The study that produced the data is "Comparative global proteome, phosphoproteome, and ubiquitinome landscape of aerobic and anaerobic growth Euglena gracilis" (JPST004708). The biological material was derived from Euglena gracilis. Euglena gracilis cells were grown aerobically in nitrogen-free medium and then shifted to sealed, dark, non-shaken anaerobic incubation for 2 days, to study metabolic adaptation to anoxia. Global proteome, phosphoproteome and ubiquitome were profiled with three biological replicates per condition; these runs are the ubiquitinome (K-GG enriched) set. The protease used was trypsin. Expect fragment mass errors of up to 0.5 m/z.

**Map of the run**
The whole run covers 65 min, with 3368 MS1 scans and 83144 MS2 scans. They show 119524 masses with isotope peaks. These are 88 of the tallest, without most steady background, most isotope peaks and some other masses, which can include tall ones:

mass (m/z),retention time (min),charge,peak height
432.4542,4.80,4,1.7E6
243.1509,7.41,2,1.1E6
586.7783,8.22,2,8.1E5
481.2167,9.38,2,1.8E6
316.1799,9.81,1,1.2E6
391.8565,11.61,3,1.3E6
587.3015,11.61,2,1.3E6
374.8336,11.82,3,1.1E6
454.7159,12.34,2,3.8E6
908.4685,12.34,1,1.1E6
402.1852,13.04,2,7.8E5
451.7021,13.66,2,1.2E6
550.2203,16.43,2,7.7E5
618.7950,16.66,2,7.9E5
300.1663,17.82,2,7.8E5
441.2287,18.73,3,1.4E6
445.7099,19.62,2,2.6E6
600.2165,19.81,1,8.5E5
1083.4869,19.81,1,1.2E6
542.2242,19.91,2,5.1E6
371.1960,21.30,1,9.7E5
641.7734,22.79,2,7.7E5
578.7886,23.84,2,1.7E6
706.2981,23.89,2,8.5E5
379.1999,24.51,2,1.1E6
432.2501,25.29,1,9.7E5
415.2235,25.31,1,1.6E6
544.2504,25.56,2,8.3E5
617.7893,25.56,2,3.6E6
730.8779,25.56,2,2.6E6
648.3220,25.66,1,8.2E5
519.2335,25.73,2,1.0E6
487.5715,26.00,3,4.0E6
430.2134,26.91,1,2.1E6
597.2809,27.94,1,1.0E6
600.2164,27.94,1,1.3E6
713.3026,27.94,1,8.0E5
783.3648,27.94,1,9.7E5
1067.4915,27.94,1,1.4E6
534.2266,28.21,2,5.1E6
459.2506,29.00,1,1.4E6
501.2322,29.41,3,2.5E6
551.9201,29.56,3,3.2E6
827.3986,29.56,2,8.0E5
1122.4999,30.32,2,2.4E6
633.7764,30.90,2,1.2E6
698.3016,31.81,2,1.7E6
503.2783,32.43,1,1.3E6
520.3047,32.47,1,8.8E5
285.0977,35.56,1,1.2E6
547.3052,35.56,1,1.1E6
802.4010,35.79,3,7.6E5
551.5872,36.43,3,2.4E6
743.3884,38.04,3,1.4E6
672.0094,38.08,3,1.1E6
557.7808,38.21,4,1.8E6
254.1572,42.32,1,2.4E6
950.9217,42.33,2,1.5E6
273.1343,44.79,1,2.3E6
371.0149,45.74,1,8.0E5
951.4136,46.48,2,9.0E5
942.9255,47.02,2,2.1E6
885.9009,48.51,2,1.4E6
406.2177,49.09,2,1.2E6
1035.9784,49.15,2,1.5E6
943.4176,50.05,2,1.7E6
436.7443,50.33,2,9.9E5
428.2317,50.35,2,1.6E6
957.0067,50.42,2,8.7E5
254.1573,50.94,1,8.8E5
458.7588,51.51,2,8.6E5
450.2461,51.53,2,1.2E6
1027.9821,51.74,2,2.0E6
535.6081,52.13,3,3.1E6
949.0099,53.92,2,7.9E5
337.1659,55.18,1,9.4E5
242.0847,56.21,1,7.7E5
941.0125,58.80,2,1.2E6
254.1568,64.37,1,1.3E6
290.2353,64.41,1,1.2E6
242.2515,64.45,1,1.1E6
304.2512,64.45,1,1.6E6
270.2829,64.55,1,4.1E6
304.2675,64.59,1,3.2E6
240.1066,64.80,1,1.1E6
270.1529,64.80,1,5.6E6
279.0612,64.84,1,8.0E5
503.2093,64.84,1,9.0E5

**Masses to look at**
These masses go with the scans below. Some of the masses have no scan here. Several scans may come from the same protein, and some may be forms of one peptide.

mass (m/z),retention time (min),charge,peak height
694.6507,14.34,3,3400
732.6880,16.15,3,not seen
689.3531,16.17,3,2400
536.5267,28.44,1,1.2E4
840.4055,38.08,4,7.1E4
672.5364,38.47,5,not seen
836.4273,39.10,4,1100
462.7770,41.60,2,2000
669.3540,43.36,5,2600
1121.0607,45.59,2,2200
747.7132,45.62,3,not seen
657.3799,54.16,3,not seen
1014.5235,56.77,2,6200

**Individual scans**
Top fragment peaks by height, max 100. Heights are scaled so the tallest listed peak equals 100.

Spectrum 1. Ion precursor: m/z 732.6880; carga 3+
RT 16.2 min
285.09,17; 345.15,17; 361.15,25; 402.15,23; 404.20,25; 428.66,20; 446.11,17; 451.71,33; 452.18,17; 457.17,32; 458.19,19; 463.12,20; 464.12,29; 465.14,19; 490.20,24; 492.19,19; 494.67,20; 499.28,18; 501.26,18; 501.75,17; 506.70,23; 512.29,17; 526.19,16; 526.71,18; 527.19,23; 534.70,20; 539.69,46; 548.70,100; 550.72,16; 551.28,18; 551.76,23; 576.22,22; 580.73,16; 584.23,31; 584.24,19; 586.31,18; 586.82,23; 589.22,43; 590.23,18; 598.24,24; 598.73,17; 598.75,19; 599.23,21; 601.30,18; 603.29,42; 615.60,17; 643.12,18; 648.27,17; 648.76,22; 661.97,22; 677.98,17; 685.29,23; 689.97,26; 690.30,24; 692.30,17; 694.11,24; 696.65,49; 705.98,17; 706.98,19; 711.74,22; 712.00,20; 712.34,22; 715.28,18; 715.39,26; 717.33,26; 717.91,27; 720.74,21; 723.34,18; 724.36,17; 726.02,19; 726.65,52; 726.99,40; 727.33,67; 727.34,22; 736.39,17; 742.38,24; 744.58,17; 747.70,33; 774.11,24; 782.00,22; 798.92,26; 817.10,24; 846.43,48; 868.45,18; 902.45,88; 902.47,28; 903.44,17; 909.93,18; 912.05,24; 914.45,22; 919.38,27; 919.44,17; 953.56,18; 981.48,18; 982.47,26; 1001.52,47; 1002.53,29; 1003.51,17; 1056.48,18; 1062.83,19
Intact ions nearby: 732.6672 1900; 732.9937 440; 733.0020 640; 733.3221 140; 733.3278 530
Peak identities: 361.15 -> y3 +GER, 490.20 -> y4 +E, 603.29 -> y5 +L, 902.45 -> y7 +GK[GG], 1001.52 -> y8 +V, 981.48 -> y18^2+, 464.12 -> b5, 548.70 -> b11^2+, 598.24 -> b12^2+ +V, 586.31 -> y5-NH3, 446.11 -> b5-H2O, 539.69 -> b11-H2O^2+, 589.22 -> b12-H2O^2+, 601.30 -> y10^2+ or b6, 726.65 -> prec-H2O^3+, 1002.53 -> y8 isotope
Rank 1: M[Oxidation]SGGDHLHSGTVVGK[GG]LEGER
Reliability: 95%
Alternative assignments: -
Protein: Ribulose bisphosphate carboxylase large chain (rbcL, P00878, Euglena gracilis)

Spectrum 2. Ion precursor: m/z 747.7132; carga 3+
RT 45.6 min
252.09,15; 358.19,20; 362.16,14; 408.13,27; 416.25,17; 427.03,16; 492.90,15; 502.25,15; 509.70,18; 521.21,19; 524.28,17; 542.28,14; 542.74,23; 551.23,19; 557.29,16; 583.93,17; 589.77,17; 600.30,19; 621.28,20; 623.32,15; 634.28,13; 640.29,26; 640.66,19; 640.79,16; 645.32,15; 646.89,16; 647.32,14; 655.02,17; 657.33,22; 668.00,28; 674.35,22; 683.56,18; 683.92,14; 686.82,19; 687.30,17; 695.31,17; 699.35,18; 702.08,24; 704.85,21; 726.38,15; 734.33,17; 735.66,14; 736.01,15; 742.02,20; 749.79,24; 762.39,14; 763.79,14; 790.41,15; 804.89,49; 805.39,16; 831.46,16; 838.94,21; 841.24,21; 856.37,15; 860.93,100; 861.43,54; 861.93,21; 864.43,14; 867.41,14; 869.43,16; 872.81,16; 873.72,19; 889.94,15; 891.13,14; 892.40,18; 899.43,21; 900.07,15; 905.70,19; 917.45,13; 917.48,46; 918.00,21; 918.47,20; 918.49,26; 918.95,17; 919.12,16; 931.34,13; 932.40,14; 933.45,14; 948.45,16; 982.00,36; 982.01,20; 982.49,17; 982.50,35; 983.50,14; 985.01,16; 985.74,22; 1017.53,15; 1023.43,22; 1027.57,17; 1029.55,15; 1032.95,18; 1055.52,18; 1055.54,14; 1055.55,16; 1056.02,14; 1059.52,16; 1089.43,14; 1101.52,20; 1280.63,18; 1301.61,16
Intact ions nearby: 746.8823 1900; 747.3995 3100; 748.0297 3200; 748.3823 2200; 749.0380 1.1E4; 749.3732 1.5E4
Peak identities: 621.28 -> y5, 734.33 -> y6 +L, 589.77 -> y9^2+ +K[GG]SD, 640.29 -> y10^2+ +T, 804.89 -> y14^2+, 860.93 -> y15^2+ +I, 917.48 -> y16^2+ +I, 982.00 -> y17^2+ +E, 1055.52 -> y18^2+ +F, 408.13 -> b3 +MFE, 521.21 -> b4 +I, 634.28 -> b5 +I, 742.02 -> prec-H2O^3+
Rank 1: MFEIISAAVTK[GG]SDLQSC[Carbamidomethyl]VK
Reliability: 65%
Alternative assignments: MFEIISAAVTKSDLQSC[Carbamidomethyl]VK[GG] (30%)
Protein: Small ribosomal subunit protein eS1 (A0A7L5NWN2, Euglena gracilis)

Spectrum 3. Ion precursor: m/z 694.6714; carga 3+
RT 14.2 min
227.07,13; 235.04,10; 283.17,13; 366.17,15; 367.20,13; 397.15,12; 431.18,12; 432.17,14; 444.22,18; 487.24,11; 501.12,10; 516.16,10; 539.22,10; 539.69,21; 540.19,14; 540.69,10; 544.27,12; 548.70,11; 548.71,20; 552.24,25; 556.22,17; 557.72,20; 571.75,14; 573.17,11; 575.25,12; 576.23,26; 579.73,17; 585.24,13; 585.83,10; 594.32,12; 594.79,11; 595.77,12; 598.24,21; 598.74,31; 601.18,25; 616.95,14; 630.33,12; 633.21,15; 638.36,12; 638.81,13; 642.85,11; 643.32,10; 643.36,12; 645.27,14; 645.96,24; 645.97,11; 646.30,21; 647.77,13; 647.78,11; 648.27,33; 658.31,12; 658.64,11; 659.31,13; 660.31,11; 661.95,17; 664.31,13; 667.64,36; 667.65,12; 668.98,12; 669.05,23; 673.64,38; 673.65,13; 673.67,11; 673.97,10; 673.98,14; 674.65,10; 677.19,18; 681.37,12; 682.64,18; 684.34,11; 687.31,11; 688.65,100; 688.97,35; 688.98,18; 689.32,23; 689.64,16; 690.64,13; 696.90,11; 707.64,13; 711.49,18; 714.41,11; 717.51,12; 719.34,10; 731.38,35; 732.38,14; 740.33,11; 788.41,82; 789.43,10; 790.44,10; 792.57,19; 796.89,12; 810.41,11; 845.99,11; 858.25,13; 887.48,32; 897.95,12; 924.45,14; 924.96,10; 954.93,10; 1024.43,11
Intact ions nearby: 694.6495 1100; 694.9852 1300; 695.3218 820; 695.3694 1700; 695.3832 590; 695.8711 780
Compared with scan 1, this peptide measures about 114.05 Da lighter. The peaks in common include scan 1's b11^2+ and b12^2+. Moved by the same mass, divided by the ion's charge: that scan's y7 to 788.41, y8 to 887.48, y18^2+ to 924.45.
Peak identities: 731.38 -> y6, 788.41 -> y7 +G, 887.48 -> y8 +V, 544.27 -> y10^2+ +TV, 924.45 -> y18^2+, 235.04 -> b2 +M[Oxidation]S, 601.18 -> b6, 548.71 -> b11^2+, 598.74 -> b12^2+ +V, 648.27 -> b13^2+ +V, 740.33 -> b15^2+ +GK, 796.89 -> b16^2+ +L, 714.41 -> b7 or y6-NH3, 688.65 -> prec-H2O^3+, 732.38 -> y6 isotope, 789.43 -> y7 isotope
Rank 1: M[Oxidation]SGGDHLHSGTVVGKLEGER
Reliability: 99%
Alternative assignments: -
Protein: Ribulose bisphosphate carboxylase large chain (rbcL, P00878, Euglena gracilis)

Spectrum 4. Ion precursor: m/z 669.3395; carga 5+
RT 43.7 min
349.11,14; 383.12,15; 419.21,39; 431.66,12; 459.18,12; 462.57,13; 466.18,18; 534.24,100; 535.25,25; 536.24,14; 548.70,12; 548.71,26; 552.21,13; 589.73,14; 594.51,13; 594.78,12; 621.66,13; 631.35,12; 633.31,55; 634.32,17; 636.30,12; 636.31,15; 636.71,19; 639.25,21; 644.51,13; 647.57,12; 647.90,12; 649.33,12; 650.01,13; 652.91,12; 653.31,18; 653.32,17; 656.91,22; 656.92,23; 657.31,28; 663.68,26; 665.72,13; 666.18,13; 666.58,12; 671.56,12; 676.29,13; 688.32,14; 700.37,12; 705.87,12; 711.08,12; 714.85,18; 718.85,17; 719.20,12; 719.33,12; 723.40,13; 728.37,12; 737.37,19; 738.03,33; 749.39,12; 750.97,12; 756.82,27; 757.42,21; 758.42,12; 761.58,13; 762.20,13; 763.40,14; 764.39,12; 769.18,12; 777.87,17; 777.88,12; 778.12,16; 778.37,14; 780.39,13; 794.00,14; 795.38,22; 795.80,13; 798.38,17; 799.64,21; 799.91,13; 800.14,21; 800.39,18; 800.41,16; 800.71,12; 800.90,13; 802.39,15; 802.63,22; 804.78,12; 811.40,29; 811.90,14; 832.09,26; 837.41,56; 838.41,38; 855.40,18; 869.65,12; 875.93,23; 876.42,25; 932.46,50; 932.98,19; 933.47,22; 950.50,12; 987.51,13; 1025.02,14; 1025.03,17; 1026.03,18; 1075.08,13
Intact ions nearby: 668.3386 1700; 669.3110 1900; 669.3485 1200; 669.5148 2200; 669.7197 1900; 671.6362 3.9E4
Peak identities: 419.21 -> y3 +LMR, 534.24 -> y4 +D, 633.31 -> y5 +V, 780.39 -> y6 +F, 837.41 -> y7 +G, 950.50 -> y8 +L, 875.93 -> y15^2+, 932.46 -> y16^2+ +L, 1025.03 -> y18^2+ +GK, 349.11 -> b4, 535.25 -> y4 isotope, 634.32 -> y5 isotope, 838.41 -> y7 isotope
Rank 1: M[Oxidation]SGGDHLHSGTVVGKLEGEREVTLGFVDLMR
Reliability: 98%
Alternative assignments: -
Protein: Ribulose bisphosphate carboxylase large chain (rbcL, P00878, Euglena gracilis)

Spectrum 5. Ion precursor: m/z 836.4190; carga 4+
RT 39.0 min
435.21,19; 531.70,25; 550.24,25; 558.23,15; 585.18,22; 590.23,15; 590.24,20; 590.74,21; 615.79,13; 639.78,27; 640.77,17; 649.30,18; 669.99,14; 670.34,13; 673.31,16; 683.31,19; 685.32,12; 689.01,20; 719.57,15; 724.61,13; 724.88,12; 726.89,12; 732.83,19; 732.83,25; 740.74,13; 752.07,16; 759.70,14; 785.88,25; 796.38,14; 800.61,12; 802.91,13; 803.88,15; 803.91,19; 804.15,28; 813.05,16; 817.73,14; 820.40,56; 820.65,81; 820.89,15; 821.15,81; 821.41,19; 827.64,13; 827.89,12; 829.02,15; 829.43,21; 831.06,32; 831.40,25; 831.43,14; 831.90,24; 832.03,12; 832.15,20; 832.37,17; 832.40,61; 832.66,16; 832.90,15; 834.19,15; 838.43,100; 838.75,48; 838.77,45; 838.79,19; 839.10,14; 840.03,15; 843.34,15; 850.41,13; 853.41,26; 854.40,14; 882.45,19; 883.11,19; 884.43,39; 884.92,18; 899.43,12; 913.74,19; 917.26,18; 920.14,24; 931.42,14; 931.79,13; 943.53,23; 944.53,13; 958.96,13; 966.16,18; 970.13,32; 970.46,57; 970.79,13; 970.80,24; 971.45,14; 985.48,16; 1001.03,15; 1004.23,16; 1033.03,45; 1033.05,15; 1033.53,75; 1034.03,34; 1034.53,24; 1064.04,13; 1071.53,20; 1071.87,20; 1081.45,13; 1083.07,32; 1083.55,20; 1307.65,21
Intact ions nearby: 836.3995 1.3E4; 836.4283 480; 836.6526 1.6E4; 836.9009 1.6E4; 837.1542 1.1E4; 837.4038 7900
Peak identities: 435.21 -> y3 +LM[Oxidation]R, 550.24 -> y4 +D, 649.30 -> y5 +V, 796.38 -> y6 +F, 884.43 -> y15^2+, 1033.53 -> y18^2+ +GKL, 1083.07 -> y19^2+ +V, 585.18 -> b6, 970.46 -> b28^3+, 853.41 -> y7 or b17^2+, 832.15 -> prec-H2O^4+
Rank 1: MSGGDHLHSGTVVGKLEGEREVTLGFVDLM[Oxidation]R
Reliability: 99%
Alternative assignments: -
Protein: Ribulose bisphosphate carboxylase large chain (rbcL, P00878, Euglena gracilis)

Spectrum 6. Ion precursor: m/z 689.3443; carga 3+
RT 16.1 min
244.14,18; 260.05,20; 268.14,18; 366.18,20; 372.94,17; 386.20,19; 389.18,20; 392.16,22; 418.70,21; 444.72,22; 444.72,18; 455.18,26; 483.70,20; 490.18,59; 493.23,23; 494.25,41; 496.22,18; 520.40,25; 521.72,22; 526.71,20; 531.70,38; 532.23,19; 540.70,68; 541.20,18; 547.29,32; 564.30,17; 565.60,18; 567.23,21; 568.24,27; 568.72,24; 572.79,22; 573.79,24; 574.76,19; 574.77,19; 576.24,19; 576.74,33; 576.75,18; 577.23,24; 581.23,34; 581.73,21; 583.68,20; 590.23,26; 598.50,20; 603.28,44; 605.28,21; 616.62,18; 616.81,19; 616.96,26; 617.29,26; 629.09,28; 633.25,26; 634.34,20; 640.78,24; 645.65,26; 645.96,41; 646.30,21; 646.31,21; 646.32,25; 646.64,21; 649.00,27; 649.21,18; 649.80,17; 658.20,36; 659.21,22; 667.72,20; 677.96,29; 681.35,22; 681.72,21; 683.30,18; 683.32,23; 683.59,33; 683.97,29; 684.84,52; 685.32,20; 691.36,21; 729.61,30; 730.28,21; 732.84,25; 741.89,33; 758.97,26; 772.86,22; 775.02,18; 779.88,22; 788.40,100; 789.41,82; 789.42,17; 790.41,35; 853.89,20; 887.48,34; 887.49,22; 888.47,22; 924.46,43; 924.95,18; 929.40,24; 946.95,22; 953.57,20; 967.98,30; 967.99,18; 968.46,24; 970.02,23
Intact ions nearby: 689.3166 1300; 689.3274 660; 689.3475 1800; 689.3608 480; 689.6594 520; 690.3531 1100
Compared with scan 3, this peptide measures about 15.98 Da lighter. Recurring here: that scan's y7, y8 and y18^2+. Moved by the same mass, divided by the ion's charge: that scan's b11^2+ to 540.70.
Peak identities: 490.18 -> y4, 603.28 -> y5 +L, 788.40 -> y7 +GK, 887.48 -> y8 +V, 684.84 -> y13^2+, 741.89 -> y14^2+ +L, 924.46 -> y18^2+, 967.98 -> y19^2+ +S, 645.96 -> y19^3+, 540.70 -> b11^2+, 590.23 -> b12^2+ +V, 567.23 -> b6-H2O, 683.59 -> prec-H2O^3+
Rank 1: MSGGDHLHSGTVVGKLEGER
Reliability: 99%
Alternative assignments: -
Protein: Ribulose bisphosphate carboxylase large chain (rbcL, P00878, Euglena gracilis)

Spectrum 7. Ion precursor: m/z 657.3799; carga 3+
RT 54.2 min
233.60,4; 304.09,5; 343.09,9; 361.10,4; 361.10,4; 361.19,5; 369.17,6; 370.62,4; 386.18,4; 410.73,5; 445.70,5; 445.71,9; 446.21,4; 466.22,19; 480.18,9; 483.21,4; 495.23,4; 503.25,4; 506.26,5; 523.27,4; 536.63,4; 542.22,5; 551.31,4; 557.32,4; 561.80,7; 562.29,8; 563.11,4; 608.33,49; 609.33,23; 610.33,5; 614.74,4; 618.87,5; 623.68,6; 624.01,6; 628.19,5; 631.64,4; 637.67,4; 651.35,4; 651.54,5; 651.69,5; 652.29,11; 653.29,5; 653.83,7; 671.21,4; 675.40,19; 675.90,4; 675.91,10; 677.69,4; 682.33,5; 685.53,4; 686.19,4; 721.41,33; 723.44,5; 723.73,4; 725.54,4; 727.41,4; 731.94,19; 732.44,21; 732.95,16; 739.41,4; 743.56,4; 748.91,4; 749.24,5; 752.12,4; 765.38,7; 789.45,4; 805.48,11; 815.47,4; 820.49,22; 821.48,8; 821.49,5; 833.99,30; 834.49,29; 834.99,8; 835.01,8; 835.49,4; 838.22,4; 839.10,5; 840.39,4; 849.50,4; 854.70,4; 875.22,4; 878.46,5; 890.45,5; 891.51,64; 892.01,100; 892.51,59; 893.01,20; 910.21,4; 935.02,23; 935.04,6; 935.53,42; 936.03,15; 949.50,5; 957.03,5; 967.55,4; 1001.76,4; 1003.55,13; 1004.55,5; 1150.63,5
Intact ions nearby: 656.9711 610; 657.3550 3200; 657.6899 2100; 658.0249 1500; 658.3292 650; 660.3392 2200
Peak identities: 551.31 -> y4, 608.33 -> y5 +G, 721.41 -> y6 +I, 820.49 -> y7 +V, 967.55 -> y8 +F, 675.40 -> y11^2+ +LRI, 732.44 -> y12^2+ +L, 805.48 -> y13^2+ +F, 833.99 -> y14^2+ +G, 892.01 -> y15^2+ +D, 935.53 -> y16^2+ +S, 304.09 -> b3 +TSD, 890.45 -> b8, 445.71 -> b8^2+, 1003.55 -> b9 +I, 1150.63 -> b10 +F, 343.09 -> b4-H2O, 480.18 -> a5, 609.33 -> y5 isotope, 821.48 -> y7 isotope, 1004.55 -> b9 isotope
Rank 1: TSDGFLLRIFVIGFTKR
Reliability: 99%
Alternative assignments: -
Protein: Small ribosomal subunit protein eS1 (A0A7L5NWN2, Euglena gracilis)

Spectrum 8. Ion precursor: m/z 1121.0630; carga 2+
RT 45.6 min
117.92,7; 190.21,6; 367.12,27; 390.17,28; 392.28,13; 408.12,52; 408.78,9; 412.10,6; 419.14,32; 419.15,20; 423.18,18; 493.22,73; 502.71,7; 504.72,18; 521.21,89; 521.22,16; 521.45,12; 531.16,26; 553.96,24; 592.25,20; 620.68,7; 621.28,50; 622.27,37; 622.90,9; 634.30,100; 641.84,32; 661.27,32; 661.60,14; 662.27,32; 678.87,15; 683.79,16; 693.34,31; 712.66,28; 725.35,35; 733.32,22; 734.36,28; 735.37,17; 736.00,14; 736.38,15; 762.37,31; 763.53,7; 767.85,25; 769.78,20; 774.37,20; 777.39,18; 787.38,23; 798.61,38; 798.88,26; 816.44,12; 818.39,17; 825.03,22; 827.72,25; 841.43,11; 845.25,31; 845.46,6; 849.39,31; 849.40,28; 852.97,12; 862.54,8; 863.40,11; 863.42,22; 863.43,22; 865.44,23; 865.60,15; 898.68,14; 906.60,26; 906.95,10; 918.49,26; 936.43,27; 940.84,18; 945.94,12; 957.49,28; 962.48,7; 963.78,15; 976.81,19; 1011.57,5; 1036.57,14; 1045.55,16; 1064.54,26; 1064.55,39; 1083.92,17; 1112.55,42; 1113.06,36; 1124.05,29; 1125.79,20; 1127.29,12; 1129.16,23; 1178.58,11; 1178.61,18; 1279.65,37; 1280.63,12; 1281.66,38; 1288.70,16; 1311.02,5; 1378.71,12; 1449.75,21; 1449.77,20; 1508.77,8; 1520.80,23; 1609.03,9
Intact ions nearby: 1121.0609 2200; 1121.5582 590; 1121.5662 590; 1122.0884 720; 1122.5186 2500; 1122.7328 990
Peak identities: 493.22 -> y4, 621.28 -> y5 +Q, 734.36 -> y6 +L, 849.39 -> y7 +D, 936.43 -> y8 +S, 1178.61 -> y9 +K[GG], 1279.65 -> y10 +T, 1378.71 -> y11 +V, 1449.75 -> y12 +A, 725.35 -> y12^2+, 1520.80 -> y13 +A, 408.12 -> b3 +MFE, 521.21 -> b4 +I, 634.30 -> b5 +I, 863.42 -> b8 +SAA, 962.48 -> b9 +V, 390.17 -> b3-H2O, 774.37 -> b7-H2O, 845.46 -> b8-H2O, 1045.55 -> b10-H2O, 1288.70 -> b11-NH3, 693.34 -> a6, 918.49 -> b16^2+ or y8-H2O, 735.37 -> y6 isotope, 1280.63 -> y10 isotope
Rank 1: MFEIISAAVTK[GG]SDLQSC[Carbamidomethyl]VK
Reliability: 99%
Alternative assignments: -
Protein: Small ribosomal subunit protein eS1 (A0A7L5NWN2, Euglena gracilis)

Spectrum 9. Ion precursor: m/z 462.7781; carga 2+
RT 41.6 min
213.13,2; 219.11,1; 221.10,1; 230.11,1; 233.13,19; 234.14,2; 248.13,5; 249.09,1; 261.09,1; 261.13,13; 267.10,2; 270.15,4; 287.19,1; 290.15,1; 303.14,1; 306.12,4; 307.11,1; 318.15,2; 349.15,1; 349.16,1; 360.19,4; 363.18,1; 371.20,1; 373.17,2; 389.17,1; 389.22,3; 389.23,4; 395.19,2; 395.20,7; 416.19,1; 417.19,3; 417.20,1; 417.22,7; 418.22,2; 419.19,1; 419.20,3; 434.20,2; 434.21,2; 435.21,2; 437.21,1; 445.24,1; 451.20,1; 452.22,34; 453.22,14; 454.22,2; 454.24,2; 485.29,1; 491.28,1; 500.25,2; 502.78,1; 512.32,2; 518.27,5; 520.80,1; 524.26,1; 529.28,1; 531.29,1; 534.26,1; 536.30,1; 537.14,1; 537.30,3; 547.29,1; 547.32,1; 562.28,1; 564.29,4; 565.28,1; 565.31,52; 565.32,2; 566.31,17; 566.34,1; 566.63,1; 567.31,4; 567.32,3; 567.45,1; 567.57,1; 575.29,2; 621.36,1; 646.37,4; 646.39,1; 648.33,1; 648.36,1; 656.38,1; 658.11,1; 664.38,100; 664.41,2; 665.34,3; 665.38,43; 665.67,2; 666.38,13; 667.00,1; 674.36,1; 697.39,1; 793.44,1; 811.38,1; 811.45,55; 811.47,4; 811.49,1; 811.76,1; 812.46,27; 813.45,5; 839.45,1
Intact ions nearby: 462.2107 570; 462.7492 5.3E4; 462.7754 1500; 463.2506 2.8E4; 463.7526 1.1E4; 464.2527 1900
Peak identities: 248.13 -> y2 +TK, 395.20 -> y3 +F, 452.22 -> y4 +G, 565.31 -> y5 +I, 664.38 -> y6 +V, 811.45 -> y7 +F, 261.13 -> b2 +IF, 360.19 -> b3 +V, 434.21 -> y4-H2O, 646.37 -> y6-H2O, 233.13 -> a2, 453.22 -> y4 isotope
Rank 1: IFVIGFTK
Reliability: 90%
Alternative assignments: -
Protein: Small ribosomal subunit protein eS1 (A0A7L5NWN2, Euglena gracilis)

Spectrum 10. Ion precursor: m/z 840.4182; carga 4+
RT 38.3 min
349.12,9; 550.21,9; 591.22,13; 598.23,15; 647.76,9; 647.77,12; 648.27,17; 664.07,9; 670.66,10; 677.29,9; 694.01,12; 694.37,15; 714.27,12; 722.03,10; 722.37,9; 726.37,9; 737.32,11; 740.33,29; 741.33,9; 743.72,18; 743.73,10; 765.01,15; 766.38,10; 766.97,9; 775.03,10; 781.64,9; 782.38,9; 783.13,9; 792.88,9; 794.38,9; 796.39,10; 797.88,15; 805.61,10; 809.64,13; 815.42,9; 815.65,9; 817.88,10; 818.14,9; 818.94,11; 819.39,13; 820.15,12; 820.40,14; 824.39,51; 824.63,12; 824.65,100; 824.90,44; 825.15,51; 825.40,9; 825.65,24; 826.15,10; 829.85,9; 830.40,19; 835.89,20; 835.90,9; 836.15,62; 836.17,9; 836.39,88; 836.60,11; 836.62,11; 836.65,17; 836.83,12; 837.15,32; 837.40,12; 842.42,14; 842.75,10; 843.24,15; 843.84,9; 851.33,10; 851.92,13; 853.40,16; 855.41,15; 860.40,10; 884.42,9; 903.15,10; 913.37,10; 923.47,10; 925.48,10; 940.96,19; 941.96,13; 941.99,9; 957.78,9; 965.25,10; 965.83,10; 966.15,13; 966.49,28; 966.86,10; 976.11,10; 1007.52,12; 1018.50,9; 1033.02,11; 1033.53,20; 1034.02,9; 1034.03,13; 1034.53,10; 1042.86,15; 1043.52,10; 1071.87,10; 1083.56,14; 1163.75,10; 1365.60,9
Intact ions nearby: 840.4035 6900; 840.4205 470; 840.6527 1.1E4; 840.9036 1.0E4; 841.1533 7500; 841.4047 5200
Against scan 4, this peptide measures about 15.98 Da heavier. Recurring here: scan 4's b4. Moved by the same mass: that scan's y4 to 550.21, y6 to 796.39, y7 to 853.40, y8 to 966.49.
Peak identities: 550.21 -> y4, 796.39 -> y6 +FV, 853.40 -> y7 +G, 966.49 -> y8 +L, 837.15 -> y23^3+, 349.12 -> b4, 714.27 -> b7 +DHL, 851.33 -> b8 +H, 740.33 -> b15^2+
Rank 1: M[Oxidation]SGGDHLHSGTVVGKLEGEREVTLGFVDLM[Oxidation]R
Reliability: 99%
Alternative assignments: -
Protein: Ribulose bisphosphate carboxylase large chain (rbcL, P00878, Euglena gracilis)

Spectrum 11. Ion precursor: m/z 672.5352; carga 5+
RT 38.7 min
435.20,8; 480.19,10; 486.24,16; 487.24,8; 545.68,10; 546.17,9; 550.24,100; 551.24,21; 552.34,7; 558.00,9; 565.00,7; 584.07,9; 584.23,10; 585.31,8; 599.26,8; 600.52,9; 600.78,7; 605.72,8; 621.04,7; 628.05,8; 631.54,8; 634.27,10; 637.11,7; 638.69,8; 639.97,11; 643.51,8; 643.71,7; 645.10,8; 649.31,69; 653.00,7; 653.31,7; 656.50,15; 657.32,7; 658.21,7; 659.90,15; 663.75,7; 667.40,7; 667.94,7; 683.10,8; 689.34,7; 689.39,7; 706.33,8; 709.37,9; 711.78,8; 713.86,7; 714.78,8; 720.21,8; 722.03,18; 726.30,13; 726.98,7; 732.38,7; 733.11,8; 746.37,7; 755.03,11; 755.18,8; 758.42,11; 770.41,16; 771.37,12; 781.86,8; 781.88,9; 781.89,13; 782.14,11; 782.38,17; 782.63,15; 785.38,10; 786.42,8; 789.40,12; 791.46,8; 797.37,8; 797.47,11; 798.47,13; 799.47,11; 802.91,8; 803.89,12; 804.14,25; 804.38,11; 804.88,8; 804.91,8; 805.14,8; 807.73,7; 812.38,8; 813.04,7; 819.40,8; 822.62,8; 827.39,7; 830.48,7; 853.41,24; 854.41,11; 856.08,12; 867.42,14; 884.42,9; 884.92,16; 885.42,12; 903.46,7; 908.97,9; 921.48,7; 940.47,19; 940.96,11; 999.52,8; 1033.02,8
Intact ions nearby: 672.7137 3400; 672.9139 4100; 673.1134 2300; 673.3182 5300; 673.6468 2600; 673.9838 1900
Relative to scan 4, this peptide measures about 15.98 Da heavier. Moved by the same mass, divided by the ion's charge: that scan's y3 to 435.20, y4 to 550.24, y5 to 649.31, y7 to 853.41, y16^2+ to 940.47.
Peak identities: 435.20 -> y3 +LM[Oxidation]R, 550.24 -> y4 +D, 649.31 -> y5 +V, 853.41 -> y7 +GF, 940.47 -> y16^2+, 551.24 -> y4 isotope, 854.41 -> y7 isotope
Rank 1: M[Oxidation]SGGDHLHSGTVVGKLEGEREVTLGFVDLM[Oxidation]R
Reliability: 98%
Alternative assignments: -
Protein: Ribulose bisphosphate carboxylase large chain (rbcL, P00878, Euglena gracilis)

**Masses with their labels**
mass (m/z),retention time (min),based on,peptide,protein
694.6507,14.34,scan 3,M[Oxidation]SGGDHLHSGTVVGKLEGER,rbcL
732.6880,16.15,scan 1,M[Oxidation]SGGDHLHSGTVVGK[GG]LEGER,rbcL
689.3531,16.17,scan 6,MSGGDHLHSGTVVGKLEGER,rbcL
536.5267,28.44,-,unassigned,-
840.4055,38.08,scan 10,M[Oxidation]SGGDHLHSGTVVGKLEGEREVTLGFVDLM[Oxidation]R,rbcL
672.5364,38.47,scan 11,M[Oxidation]SGGDHLHSGTVVGKLEGEREVTLGFVDLM[Oxidation]R,rbcL
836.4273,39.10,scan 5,MSGGDHLHSGTVVGKLEGEREVTLGFVDLM[Oxidation]R,rbcL
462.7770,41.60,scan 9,IFVIGFTK,Small ribosomal subunit protein eS1 (A0A7L5NWN2)
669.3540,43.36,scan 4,M[Oxidation]SGGDHLHSGTVVGKLEGEREVTLGFVDLMR,rbcL
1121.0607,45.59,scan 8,MFEIISAAVTK[GG]SDLQSC[Carbamidomethyl]VK,Small ribosomal subunit protein eS1 (A0A7L5NWN2)
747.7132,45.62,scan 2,MFEIISAAVTK[GG]SDLQSC[Carbamidomethyl]VK (site uncertain),Small ribosomal subunit protein eS1 (A0A7L5NWN2)
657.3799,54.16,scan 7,TSDGFLLRIFVIGFTKR,Small ribosomal subunit protein eS1 (A0A7L5NWN2)
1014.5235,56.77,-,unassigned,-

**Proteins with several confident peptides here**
- Scans 1, 3, 4, 5, 6, 10 and 11: 2 peptides of Ribulose bisphosphate carboxylase large chain (rbcL, P00878, Euglena gracilis). These scans cover residues 320-350 of its 475 residues.
- Scans 2, 7, 8 and 9: 3 peptides of Small ribosomal subunit protein eS1 (A0A7L5NWN2, Euglena gracilis). These scans cover residues 127-143 and 166-184 of its 249 residues.